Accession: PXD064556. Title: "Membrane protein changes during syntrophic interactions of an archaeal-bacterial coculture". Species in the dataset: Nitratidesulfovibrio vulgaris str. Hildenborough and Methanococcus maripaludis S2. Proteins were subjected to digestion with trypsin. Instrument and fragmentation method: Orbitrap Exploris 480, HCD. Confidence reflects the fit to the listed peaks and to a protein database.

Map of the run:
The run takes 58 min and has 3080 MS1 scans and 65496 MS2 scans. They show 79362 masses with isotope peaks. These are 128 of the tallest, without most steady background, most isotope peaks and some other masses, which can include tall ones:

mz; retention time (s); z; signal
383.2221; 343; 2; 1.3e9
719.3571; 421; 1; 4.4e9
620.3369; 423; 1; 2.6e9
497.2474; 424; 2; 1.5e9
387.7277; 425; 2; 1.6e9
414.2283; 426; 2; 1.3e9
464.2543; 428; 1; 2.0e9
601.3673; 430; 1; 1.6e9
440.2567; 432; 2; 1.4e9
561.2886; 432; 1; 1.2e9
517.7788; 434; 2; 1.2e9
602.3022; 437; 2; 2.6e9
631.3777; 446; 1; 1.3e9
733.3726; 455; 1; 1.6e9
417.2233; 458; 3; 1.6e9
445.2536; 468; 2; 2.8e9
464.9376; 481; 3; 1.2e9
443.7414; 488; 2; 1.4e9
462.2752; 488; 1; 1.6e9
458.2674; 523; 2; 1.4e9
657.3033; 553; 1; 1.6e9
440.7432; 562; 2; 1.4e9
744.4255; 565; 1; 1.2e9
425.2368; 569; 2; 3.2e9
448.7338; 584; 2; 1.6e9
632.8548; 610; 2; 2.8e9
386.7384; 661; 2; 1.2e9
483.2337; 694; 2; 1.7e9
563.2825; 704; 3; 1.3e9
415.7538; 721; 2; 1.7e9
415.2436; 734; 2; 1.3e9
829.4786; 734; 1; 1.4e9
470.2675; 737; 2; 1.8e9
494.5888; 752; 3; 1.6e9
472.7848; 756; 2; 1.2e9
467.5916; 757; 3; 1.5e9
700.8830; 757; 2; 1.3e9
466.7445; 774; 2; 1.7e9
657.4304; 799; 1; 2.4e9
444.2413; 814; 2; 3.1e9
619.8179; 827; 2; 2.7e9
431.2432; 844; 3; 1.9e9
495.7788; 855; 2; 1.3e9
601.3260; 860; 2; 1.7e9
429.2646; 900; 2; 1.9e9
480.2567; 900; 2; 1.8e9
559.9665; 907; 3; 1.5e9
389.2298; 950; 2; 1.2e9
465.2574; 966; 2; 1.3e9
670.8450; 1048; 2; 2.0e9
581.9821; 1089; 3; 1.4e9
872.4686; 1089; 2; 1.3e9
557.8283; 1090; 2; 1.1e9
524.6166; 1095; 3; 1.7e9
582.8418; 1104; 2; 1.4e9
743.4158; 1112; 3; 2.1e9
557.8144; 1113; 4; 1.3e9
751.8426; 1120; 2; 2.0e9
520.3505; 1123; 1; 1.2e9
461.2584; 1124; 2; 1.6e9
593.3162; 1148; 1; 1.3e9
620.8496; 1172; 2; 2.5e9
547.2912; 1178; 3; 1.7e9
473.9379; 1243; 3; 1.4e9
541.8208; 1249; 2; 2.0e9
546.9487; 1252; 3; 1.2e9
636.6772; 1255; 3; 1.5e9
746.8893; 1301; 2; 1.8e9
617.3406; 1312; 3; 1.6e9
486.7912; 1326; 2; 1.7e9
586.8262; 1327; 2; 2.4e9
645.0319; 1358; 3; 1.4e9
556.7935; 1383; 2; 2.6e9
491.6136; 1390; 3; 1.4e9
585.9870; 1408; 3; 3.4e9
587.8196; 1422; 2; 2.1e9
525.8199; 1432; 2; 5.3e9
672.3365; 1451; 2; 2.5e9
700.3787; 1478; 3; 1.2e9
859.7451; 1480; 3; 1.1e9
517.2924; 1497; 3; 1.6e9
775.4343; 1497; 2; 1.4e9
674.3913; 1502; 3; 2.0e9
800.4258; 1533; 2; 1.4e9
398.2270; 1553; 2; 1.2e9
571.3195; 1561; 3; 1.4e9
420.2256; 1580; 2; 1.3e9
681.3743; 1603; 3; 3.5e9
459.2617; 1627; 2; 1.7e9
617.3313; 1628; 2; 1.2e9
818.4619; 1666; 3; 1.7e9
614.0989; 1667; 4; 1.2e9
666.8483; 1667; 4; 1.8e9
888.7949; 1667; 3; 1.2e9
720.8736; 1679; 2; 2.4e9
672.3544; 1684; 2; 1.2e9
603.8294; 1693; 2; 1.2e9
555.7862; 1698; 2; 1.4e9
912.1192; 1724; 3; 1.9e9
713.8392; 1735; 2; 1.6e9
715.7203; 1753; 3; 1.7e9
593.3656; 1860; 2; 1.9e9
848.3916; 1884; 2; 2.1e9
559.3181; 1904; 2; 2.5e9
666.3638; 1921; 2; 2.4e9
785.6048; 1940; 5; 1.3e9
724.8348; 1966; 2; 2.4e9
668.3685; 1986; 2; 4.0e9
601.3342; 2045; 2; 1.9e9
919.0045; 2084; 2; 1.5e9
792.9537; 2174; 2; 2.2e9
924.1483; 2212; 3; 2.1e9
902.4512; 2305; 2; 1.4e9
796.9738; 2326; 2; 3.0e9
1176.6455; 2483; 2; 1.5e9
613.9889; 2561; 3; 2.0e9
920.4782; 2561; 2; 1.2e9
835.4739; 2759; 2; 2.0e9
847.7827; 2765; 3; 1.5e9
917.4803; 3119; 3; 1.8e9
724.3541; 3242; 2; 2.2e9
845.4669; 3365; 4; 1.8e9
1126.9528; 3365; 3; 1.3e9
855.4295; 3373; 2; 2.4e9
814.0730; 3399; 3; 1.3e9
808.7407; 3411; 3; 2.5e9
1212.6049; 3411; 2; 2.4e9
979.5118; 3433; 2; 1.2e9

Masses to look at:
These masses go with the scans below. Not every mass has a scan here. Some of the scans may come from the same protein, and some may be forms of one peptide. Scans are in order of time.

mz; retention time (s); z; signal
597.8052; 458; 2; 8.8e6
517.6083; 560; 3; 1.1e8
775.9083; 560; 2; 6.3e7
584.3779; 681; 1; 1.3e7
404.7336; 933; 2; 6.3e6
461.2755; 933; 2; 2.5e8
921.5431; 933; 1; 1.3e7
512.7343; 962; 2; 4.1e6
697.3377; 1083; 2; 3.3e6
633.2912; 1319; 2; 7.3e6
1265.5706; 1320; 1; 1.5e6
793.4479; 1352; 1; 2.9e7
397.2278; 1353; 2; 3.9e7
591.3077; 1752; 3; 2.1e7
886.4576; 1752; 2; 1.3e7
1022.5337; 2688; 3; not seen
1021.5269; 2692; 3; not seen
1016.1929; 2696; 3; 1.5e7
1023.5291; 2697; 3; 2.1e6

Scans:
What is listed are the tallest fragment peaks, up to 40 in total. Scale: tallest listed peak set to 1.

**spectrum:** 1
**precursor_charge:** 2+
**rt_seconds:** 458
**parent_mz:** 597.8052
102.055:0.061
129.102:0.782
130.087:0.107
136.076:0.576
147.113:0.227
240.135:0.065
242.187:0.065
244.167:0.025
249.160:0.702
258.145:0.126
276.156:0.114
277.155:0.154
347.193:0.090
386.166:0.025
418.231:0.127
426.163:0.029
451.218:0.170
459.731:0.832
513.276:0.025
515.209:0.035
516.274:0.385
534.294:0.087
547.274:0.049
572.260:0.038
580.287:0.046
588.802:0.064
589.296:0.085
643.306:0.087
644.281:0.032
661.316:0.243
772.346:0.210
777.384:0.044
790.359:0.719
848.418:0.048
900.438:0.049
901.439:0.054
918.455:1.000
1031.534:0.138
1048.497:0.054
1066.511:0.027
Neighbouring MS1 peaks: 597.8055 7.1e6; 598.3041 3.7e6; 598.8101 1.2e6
What each peak is: 147.113 (y1), 276.156 (y2), 347.193 (y3), 418.231 (y4), 547.274 (y5), 661.316 (y6), 790.359 (y7), 918.455 (y8), 459.731 (y8 2+), 1031.534 (y9), 516.274 (y9 2+), 277.155 (b2), 534.294 (b4), 777.384 (b6), 848.418 (b7), 1048.497 (b9), 129.102 (y1-H2O), 130.087 (y1-NH3), 258.145 (y2-H2O), 643.306 (y6-H2O), 772.346 (y7-H2O), 900.438 (y8-H2O), 901.439 (b8-H2O), 249.160 (a2), 588.802 (parent-H2O 2+), 589.296 (parent-NH3 2+), 242.187 (internal LK), 386.166 (internal NEAA), 102.055 (immonium E), 136.076 (immonium Y)
Leading candidate: YLKENEAAEK
ID confidence: confident

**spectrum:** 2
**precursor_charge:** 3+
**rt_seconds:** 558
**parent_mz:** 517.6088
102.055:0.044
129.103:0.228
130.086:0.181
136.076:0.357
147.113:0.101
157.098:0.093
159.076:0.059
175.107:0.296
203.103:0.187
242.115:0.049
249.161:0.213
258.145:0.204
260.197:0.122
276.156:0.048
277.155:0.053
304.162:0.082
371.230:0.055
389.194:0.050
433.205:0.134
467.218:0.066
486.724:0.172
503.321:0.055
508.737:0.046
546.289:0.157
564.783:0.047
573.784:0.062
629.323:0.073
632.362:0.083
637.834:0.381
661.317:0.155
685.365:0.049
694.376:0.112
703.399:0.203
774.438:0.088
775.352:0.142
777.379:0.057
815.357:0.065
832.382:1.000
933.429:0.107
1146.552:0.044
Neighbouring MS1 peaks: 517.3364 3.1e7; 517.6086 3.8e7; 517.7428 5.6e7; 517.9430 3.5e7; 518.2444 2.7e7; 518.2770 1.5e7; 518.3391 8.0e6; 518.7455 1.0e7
Compared with scan 1, this peptide measures about 356.21 Da heavier. Recurring here: that scan's b2, b6, y1 and y2. Moved by the same mass, divided by the ion's charge: that scan's y3 to 703.399 (y6 here), y4 to 774.438 (y7 here), y8 2+ to 637.834 (y11 2+ here), y9 2+ to 694.376 (y12 2+ here).
What each peak is: 147.113 (y1), 276.156 (y2), 503.321 (y4), 632.362 (y5), 703.399 (y6), 774.438 (y7), 573.784 (y10 2+), 637.834 (y11 2+), 694.376 (y12 2+), 277.155 (b2), 777.379 (b6), 389.194 (b6 2+), 129.103 (y1-H2O), 130.086 (y1-NH3), 258.145 (y2-H2O), 564.783 (y10-H2O 2+), 685.365 (y12-H2O 2+), 629.323 (b11-H2O 2+), 249.161 (a2), 371.230 (internal LKE), 102.055 (immonium E), 136.076 (immonium Y)
Leading candidate: YLKENEAAEKVEK
ID confidence: confident
Further peaks fit a co-eluting peptide: TTGNDLEER, 2+, precursor 517.74. Ions: 203.103 (b2), 304.162 (y2), 433.205 (y3), 546.289 (y4), 661.317 (y5), 832.382 (y7), 933.429 (y8)

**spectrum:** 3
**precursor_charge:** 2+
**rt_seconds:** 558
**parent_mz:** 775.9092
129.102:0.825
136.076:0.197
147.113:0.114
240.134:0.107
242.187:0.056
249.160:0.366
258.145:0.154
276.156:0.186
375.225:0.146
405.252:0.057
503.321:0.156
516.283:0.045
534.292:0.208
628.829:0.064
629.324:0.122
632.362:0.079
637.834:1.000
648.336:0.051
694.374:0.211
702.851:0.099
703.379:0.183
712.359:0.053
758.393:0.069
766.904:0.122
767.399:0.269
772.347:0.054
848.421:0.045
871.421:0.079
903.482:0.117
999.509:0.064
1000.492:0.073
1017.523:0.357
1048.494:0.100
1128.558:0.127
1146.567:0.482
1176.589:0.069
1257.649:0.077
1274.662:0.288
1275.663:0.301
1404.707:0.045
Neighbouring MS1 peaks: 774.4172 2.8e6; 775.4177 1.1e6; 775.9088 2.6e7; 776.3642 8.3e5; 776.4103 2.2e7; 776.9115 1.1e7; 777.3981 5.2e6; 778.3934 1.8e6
Same neutral mass as scan 2, in a different charge state and at about the same time. Shared peaks include that scan's y1, y2, y4, y5, y11 2+ and y12 2+.
What each peak is: 147.113 (y1), 276.156 (y2), 375.225 (y3), 503.321 (y4), 632.362 (y5), 903.482 (y8), 1017.523 (y9), 1146.567 (y10), 1274.662 (y11), 637.834 (y11 2+), 694.374 (y12 2+), 405.252 (b3), 534.292 (b4), 648.336 (b5), 848.421 (b7), 1048.494 (b9), 1176.589 (b10), 1275.663 (b11), 1404.707 (b12), 702.851 (b12 2+), 129.102 (y1-H2O), 258.145 (y2-H2O), 999.509 (y9-H2O), 1000.492 (y9-NH3), 1128.558 (y10-H2O), 628.829 (y11-H2O 2+), 516.283 (b4-H2O), 1257.649 (b11-H2O), 629.324 (b11-H2O 2+), 249.160 (a2), 766.904 (parent-H2O 2+), 767.399 (parent-NH3 2+), 242.187 (internal LK), 136.076 (immonium Y)
Leading candidate: YLKENEAAEKVEK
ID confidence: confident

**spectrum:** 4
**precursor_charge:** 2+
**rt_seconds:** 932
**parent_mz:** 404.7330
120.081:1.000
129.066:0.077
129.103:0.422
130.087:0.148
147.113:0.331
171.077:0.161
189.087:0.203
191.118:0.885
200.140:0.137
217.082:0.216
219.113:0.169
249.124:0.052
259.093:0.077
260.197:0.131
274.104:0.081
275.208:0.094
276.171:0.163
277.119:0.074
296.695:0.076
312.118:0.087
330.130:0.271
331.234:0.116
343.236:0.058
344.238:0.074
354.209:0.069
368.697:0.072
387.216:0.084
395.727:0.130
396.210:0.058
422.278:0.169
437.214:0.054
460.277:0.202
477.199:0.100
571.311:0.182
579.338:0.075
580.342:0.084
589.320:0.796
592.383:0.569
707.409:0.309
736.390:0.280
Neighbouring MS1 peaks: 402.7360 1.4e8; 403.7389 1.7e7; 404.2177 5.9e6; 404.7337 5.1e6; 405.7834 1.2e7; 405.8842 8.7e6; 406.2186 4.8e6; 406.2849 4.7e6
What each peak is: 147.113 (y1), 275.208 (y2), 422.278 (y3), 592.383 (y5), 296.695 (y5 2+), 707.409 (y6), 354.209 (y6 2+), 217.082 (b2), 274.104 (b3), 129.103 (y1-H2O), 130.087 (y1-NH3), 189.087 (a2), 395.727 (parent-H2O 2+), 276.171 (internal FK), 120.081 (immonium F)
Leading candidate: TDGLFKK
ID confidence: confident

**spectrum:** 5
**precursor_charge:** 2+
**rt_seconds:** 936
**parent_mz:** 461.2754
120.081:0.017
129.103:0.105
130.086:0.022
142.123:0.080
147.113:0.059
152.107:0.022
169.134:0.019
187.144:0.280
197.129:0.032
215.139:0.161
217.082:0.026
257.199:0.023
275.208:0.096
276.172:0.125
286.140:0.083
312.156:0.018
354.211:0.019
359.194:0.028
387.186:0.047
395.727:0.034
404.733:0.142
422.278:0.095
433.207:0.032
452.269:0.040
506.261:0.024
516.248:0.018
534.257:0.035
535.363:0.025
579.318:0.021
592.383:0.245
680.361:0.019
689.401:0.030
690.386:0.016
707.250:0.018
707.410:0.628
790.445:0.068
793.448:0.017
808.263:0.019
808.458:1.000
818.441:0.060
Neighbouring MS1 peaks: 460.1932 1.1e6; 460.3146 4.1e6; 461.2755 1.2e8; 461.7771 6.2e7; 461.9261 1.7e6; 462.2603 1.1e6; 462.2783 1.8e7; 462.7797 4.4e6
Against scan 4, the neutral mass is about 113.08 Da heavier. The two peak together, so the shorter may have broken off the longer in the ion source. Shared peaks include that scan's y1, y2, y3, y5, y6 and y6 2+. Moved by the same mass: scan 4's b3 to 387.186 (b4 here).
What each peak is: 147.113 (y1), 275.208 (y2), 422.278 (y3), 535.363 (y4), 592.383 (y5), 707.410 (y6), 354.211 (y6 2+), 808.458 (y7), 404.733 (y7 2+), 215.139 (b2), 387.186 (b4), 129.103 (y1-H2O), 130.086 (y1-NH3), 257.199 (y2-H2O), 689.401 (y6-H2O), 690.386 (y6-NH3), 790.445 (y7-H2O), 395.727 (y7-H2O 2+), 197.129 (b2-H2O), 312.156 (b3-H2O), 187.144 (a2), 359.194 (a4), 452.269 (parent-H2O 2+), 217.082 (internal TD), 276.172 (internal FK), 286.140 (internal DGL), 433.207 (internal DGLF), 120.081 (immonium F)
Leading candidate: ITDGLFKK
ID confidence: confident

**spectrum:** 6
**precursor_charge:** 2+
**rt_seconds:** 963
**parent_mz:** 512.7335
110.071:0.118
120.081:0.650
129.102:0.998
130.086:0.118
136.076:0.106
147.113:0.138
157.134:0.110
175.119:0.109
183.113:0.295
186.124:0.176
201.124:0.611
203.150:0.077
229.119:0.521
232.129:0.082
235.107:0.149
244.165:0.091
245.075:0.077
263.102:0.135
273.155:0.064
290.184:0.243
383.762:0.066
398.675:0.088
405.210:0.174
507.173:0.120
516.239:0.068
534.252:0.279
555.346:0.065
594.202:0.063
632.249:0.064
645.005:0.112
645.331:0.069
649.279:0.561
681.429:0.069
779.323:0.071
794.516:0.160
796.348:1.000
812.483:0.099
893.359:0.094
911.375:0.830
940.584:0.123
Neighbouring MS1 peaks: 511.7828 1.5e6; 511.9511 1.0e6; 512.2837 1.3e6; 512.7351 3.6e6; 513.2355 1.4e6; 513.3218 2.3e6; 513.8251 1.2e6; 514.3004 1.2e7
What each peak is: no assignments
Leading candidate: not identified

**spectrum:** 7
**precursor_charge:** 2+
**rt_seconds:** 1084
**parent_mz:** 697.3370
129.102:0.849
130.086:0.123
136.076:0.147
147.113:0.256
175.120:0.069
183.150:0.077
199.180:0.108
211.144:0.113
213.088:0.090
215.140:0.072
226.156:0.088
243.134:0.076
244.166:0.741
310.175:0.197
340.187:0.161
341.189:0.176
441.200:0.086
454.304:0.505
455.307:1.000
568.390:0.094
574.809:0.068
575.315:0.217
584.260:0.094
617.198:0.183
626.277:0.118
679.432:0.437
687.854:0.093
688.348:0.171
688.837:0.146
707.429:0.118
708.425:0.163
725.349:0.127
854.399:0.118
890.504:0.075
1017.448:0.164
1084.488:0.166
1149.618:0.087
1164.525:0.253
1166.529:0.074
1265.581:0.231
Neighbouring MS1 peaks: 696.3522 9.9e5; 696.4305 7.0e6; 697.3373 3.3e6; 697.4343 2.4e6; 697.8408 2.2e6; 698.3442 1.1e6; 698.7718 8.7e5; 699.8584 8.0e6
What each peak is: 147.113 (y1), 310.175 (y2), 626.277 (y5), 725.349 (y6), 854.399 (y7), 1017.448 (y8), 1164.525 (y9), 1265.581 (y10), 1084.488 (b9), 129.102 (y1-H2O), 130.086 (y1-NH3), 136.076 (immonium Y)
Leading candidate: KTFYEVSNDYK
ID confidence: confident

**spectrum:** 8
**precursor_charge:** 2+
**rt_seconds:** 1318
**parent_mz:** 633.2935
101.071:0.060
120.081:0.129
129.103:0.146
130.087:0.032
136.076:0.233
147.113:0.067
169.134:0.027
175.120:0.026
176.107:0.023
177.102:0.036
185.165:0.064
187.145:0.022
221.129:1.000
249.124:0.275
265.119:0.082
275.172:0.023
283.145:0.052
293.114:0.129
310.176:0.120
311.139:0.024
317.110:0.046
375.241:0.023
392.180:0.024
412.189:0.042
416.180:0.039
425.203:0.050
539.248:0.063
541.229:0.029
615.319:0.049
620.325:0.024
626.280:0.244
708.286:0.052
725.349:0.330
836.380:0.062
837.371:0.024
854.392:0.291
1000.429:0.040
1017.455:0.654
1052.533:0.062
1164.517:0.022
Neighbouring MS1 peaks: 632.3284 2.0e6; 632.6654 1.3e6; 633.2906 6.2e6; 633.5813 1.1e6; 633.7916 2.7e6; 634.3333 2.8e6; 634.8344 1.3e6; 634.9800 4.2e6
Against scan 7, the neutral mass is about 128.09 Da lighter. The peaks in common include that scan's y1, y2, y5, y6, y7, y8 and y9.
What each peak is: 147.113 (y1), 310.176 (y2), 425.203 (y3), 539.248 (y4), 626.280 (y5), 725.349 (y6), 854.392 (y7), 1017.455 (y8), 1164.517 (y9), 249.124 (b2), 412.189 (b3), 541.229 (b4), 129.103 (y1-H2O), 130.087 (y1-NH3), 836.380 (y7-H2O), 837.371 (y7-NH3), 1000.429 (y8-NH3), 221.129 (a2), 265.119 (internal YE-CO), 283.145 (internal FY-CO), 293.114 (internal YE), 311.139 (internal FY), 317.110 (internal SND), 392.180 (internal YEV), 416.180 (internal VSND), 120.081 (immonium F), 136.076 (immonium Y)
Leading candidate: TFYEVSNDYK
ID confidence: confident

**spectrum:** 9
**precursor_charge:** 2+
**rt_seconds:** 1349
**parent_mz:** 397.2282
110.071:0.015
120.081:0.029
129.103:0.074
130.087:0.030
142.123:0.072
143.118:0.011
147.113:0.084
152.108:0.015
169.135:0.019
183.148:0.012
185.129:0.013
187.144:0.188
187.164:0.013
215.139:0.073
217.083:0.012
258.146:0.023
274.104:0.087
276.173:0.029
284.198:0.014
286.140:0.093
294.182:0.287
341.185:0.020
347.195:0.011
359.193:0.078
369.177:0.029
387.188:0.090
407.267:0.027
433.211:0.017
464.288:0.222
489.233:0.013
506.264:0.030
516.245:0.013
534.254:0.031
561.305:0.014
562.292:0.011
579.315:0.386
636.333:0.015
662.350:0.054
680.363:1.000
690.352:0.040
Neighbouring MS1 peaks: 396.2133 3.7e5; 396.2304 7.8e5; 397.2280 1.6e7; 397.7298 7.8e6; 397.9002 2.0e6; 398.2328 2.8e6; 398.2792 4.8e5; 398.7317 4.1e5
Against scan 5, this peptide measures about 128.09 Da lighter. Recurring here: scan 5's b2, b4 and y1. Shifted by that mass: scan 5's y3 to 294.182 (y2 here), y4 to 407.267 (y3 here), y5 to 464.288 (y4 here), y6 to 579.315 (y5 here), y7 to 680.363 (y6 here).
What each peak is: 147.113 (y1), 294.182 (y2), 407.267 (y3), 464.288 (y4), 579.315 (y5), 680.363 (y6), 215.139 (b2), 387.188 (b4), 129.103 (y1-H2O), 130.087 (y1-NH3), 276.173 (y2-H2O), 561.305 (y5-H2O), 562.292 (y5-NH3), 662.350 (y6-H2O), 369.177 (b4-H2O), 187.144 (a2), 359.193 (a4), 217.083 (internal TD), 274.104 (internal TDG), 286.140 (internal DGL), 433.211 (internal DGLF), 120.081 (immonium F)
Leading candidate: ITDGLFK
ID confidence: confident

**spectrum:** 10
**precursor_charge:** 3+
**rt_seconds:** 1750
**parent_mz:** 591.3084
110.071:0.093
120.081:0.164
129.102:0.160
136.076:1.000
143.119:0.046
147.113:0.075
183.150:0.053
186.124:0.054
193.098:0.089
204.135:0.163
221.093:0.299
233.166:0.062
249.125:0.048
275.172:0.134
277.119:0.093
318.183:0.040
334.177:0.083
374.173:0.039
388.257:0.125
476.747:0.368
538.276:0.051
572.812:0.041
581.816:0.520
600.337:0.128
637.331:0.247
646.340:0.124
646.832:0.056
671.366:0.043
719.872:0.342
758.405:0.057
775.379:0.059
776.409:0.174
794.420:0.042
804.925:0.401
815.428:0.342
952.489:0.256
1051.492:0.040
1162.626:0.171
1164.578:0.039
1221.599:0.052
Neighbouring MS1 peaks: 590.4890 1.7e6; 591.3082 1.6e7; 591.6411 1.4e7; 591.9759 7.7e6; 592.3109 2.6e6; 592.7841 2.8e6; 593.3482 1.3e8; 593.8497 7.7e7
What each peak is: 147.113 (y1), 204.135 (y2), 275.172 (y3), 388.257 (y4), 600.337 (y6), 758.405 (y8), 815.428 (y9), 952.489 (y10), 476.747 (y10 2+), 1162.626 (y12), 581.816 (y12 2+), 646.340 (y13 2+), 719.872 (y14 2+), 776.409 (y15 2+), 804.925 (y16 2+), 221.093 (b2), 334.177 (b3), 129.102 (y1-H2O), 186.124 (y2-H2O), 572.812 (y12-H2O 2+), 637.331 (y13-H2O 2+), 193.098 (a2), 249.125 (internal FE-CO), 277.119 (internal FE), 318.183 (internal GLF), 374.173 (internal FEP), 110.071 (immonium H), 120.081 (immonium F), 136.076 (immonium Y)
Leading candidate: YGLFEPIHGSAPDIAGK
ID confidence: confident

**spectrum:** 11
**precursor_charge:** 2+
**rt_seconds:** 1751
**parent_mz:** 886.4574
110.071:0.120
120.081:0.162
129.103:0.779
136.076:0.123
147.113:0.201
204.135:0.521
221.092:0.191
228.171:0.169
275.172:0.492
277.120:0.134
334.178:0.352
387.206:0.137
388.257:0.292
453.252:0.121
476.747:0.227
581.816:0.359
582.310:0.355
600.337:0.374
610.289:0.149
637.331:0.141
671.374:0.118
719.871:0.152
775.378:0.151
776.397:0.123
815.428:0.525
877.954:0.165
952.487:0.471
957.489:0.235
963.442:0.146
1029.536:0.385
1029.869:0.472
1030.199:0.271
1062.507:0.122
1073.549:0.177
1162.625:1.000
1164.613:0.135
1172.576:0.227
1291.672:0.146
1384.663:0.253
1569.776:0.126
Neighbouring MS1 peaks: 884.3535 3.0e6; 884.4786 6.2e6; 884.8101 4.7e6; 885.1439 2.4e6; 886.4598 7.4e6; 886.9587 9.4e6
Same neutral mass as scan 10, at another charge and at about the same time. The peaks in common include scan 10's y4, y6, y9, y10, y10 2+, y12, y12 2+ and y14 2+.
What each peak is: 147.113 (y1), 204.135 (y2), 275.172 (y3), 388.257 (y4), 600.337 (y6), 671.374 (y7), 815.428 (y9), 952.487 (y10), 476.747 (y10 2+), 1162.625 (y12), 581.816 (y12 2+), 1291.672 (y13), 719.871 (y14 2+), 221.092 (b2), 334.178 (b3), 610.289 (b5), 957.489 (b8), 1172.576 (b11), 1384.663 (b13), 129.103 (y1-H2O), 637.331 (y13-H2O 2+), 277.120 (internal FE), 110.071 (immonium H), 120.081 (immonium F), 136.076 (immonium Y)
Leading candidate: YGLFEPIHGSAPDIAGK
ID confidence: confident

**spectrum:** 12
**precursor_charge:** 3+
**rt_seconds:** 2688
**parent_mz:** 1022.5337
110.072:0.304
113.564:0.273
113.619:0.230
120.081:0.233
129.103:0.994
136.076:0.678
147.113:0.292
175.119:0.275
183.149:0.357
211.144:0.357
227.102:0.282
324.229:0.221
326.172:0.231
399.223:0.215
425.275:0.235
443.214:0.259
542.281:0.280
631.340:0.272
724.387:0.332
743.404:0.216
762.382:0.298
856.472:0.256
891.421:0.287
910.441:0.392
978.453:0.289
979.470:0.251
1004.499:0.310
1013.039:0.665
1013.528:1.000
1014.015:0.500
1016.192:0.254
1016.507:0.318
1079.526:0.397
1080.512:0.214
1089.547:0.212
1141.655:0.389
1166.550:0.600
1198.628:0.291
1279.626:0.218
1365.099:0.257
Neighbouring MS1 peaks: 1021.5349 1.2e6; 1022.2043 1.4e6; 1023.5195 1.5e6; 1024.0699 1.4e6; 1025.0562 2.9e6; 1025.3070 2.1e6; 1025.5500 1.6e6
What each peak is: 147.113 (y1), 631.340 (y6), 762.382 (y7), 891.421 (y8), 978.453 (y9), 1279.626 (y12), 443.214 (b4), 542.281 (b5), 129.103 (y1-H2O), 724.387 (b7-H2O)
Leading candidate: ALEEVLSLGLTTP[+15.9949]DLGGTLSTSEMGQEVAK with an M+3 precursor
ID confidence: likely

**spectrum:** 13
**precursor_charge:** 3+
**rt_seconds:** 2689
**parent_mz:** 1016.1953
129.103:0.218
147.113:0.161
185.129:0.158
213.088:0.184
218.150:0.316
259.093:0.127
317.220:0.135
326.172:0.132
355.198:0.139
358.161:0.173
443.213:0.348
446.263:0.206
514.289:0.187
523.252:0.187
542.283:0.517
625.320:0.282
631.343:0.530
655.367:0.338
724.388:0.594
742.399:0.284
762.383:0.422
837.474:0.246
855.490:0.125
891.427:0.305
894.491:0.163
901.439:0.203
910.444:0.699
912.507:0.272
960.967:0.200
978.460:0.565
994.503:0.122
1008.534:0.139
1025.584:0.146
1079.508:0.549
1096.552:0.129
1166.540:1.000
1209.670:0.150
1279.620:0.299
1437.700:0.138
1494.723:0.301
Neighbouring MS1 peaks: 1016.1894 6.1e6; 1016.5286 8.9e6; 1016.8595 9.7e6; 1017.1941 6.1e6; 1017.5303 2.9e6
What each peak is: 147.113 (y1), 218.150 (y2), 317.220 (y3), 446.263 (y4), 631.343 (y6), 762.383 (y7), 891.427 (y8), 978.460 (y9), 1079.508 (y10), 1166.540 (y11), 1279.620 (y12), 1437.700 (y14), 1494.723 (y15), 910.444 (y18 2+), 960.967 (y19 2+), 1096.552 (y22 2+), 185.129 (b2), 443.213 (b4), 542.283 (b5), 655.367 (b6), 742.399 (b7), 855.490 (b8), 912.507 (b9), 1025.584 (b10), 129.103 (y1-H2O), 901.439 (y18-H2O 2+), 724.388 (b7-H2O), 837.474 (b8-H2O), 894.491 (b9-H2O), 1209.670 (b12-H2O), 514.289 (a5), 213.088 (internal PD), 259.093 (internal EE), 326.172 (internal PDL), 358.161 (internal EEV)
Leading candidate: ALEEVLSLGLTTPDLGGTLSTSEMGQEVAK
ID confidence: confident

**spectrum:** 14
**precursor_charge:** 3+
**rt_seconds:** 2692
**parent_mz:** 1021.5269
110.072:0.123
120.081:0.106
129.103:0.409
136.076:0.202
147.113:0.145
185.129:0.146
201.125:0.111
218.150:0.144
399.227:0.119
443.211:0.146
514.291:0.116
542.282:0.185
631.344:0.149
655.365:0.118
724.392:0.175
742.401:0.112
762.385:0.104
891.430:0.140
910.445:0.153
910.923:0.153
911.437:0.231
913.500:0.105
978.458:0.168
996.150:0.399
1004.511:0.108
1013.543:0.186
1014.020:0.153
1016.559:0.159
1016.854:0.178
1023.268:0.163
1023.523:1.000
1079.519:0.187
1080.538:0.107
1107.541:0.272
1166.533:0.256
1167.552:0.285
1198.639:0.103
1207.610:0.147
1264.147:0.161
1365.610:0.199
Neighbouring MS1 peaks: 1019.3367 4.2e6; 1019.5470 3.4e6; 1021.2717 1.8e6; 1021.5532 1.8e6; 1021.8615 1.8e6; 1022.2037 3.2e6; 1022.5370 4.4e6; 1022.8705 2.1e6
Compared with scan 13, the neutral mass is about 15.99 Da heavier. The peaks in common include that scan's y1, y2, y6, y7, y8, y9, y10 and y11.
What each peak is: 147.113 (y1), 218.150 (y2), 631.344 (y6), 762.385 (y7), 891.430 (y8), 978.458 (y9), 1079.519 (y10), 1166.533 (y11), 185.129 (b2), 443.211 (b4), 542.282 (b5), 655.365 (b6), 742.401 (b7), 129.103 (y1-H2O), 201.125 (y2-NH3), 724.392 (b7-H2O), 514.291 (a5)
Leading candidate: ALEEVLSLGLTTP[+15.9949]DLGGTLSTSEMGQEVAK
ID confidence: probable

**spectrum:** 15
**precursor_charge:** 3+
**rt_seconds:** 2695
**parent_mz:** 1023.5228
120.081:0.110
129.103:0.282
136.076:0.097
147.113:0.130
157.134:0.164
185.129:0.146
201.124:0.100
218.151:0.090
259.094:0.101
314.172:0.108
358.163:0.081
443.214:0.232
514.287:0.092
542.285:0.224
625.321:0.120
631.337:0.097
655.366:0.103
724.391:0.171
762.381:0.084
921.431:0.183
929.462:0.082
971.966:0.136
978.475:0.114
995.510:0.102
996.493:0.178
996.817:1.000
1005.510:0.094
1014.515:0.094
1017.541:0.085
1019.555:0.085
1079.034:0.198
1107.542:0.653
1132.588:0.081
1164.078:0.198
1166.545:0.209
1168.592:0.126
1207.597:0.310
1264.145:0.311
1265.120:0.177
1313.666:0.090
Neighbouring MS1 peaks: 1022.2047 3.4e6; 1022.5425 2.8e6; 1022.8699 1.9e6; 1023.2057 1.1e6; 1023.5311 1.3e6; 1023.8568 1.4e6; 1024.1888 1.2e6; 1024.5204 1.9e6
Relative to scan 13, the neutral mass is about 21.98 Da heavier. Recurring here: scan 13's b5, b6, y1, y2, y6, y7, y9 and y11. Shifted by that mass, divided by the ion's charge: that scan's y18 2+ to 921.431, y19 2+ to 971.966, y22 2+ to 1107.542.
What each peak is: 147.113 (y1), 218.151 (y2), 631.337 (y6), 762.381 (y7), 978.475 (y9), 1166.545 (y11), 921.431 (y18 2+), 971.966 (y19 2+), 1079.034 (y21 2+), 1107.542 (y22 2+), 1164.078 (y23 2+), 1207.597 (y24 2+), 1264.145 (y25 2+), 1313.666 (y26 2+), 185.129 (b2), 314.172 (b3), 443.214 (b4), 542.285 (b5), 655.366 (b6), 129.103 (y1-H2O), 201.124 (y2-NH3), 724.391 (b7-H2O), 157.134 (a2), 514.287 (a5), 259.094 (internal EE), 358.163 (internal EEV)
Leading candidate: ALEEVLSLGLTTPDLGGTLSTSEMGQEVAK + a sodium ion in place of a proton (+21.982 Da) (site open)
ID confidence: probable

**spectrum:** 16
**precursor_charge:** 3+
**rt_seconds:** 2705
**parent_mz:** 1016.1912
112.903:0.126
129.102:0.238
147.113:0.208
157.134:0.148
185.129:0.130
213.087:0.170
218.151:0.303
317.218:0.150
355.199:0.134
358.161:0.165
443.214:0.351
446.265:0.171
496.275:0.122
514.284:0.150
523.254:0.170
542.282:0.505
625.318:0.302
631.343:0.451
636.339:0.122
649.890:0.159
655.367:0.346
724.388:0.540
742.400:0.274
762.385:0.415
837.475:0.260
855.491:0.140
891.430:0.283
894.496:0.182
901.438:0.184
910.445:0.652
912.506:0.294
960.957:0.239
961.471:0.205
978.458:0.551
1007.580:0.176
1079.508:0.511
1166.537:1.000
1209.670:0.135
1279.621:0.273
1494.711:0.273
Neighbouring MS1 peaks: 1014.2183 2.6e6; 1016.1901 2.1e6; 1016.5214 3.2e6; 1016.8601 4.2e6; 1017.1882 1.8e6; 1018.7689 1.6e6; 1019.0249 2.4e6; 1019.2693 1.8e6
The same precursor as scan 13 and at about the same time. Shared peaks include scan 13's y8, y9, y10, y11, y12, y15, y18 2+ and y19 2+.
What each peak is: 147.113 (y1), 218.151 (y2), 317.218 (y3), 446.265 (y4), 631.343 (y6), 762.385 (y7), 891.430 (y8), 978.458 (y9), 1079.508 (y10), 1166.537 (y11), 1279.621 (y12), 1494.711 (y15), 910.445 (y18 2+), 960.957 (y19 2+), 185.129 (b2), 443.214 (b4), 542.282 (b5), 655.367 (b6), 742.400 (b7), 855.491 (b8), 912.506 (b9), 129.102 (y1-H2O), 901.438 (y18-H2O 2+), 724.388 (b7-H2O), 837.475 (b8-H2O), 894.496 (b9-H2O), 1007.580 (b10-H2O), 1209.670 (b12-H2O), 157.134 (a2), 213.087 (internal PD), 358.161 (internal EEV)
Leading candidate: ALEEVLSLGLTTPDLGGTLSTSEMGQEVAK
ID confidence: confident

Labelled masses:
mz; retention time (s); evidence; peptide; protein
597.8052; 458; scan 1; YLKENEAAEK; leuB
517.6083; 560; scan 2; YLKENEAAEKVEK; leuB
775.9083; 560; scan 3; YLKENEAAEKVEK; leuB
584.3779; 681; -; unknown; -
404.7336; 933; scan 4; TDGLFKK; leuB
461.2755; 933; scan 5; ITDGLFKK; leuB
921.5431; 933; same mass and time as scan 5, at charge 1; ITDGLFKK; leuB
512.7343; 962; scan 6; unknown; -
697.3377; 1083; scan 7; KTFYEVSNDYK; leuB
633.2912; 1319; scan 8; TFYEVSNDYK; leuB
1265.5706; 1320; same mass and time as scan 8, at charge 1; TFYEVSNDYK; leuB
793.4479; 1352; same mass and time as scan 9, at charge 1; ITDGLFK; leuB
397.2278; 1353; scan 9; ITDGLFK; leuB
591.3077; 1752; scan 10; YGLFEPIHGSAPDIAGK; leuB
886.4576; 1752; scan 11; YGLFEPIHGSAPDIAGK; leuB
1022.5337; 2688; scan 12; ALEEVLSLGLTTP[+15.9949]DLGGTLSTSEMGQEVAK with an M+3 precursor (uncertain); leuB, if the peptide is right
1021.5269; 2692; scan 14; ALEEVLSLGLTTP[+15.9949]DLGGTLSTSEMGQEVAK; leuB
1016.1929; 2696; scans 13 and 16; ALEEVLSLGLTTPDLGGTLSTSEMGQEVAK; leuB
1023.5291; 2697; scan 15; ALEEVLSLGLTTPDLGGTLSTSEMGQEVAK plus a sodium ion in place of a proton (+21.982 Da), site not determined; leuB

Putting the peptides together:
- Scans 1, 2, 3, 4, 5, 7, 8, 9, 10, 11, 13, 14, 15 and 16: 9 peptides of 3-isopropylmalate dehydrogenase (leuB, Q6LZT4). These scans cover residues 176-193, 252-268 and 286-328 of its 330 residues. Scan 12 may belong here too.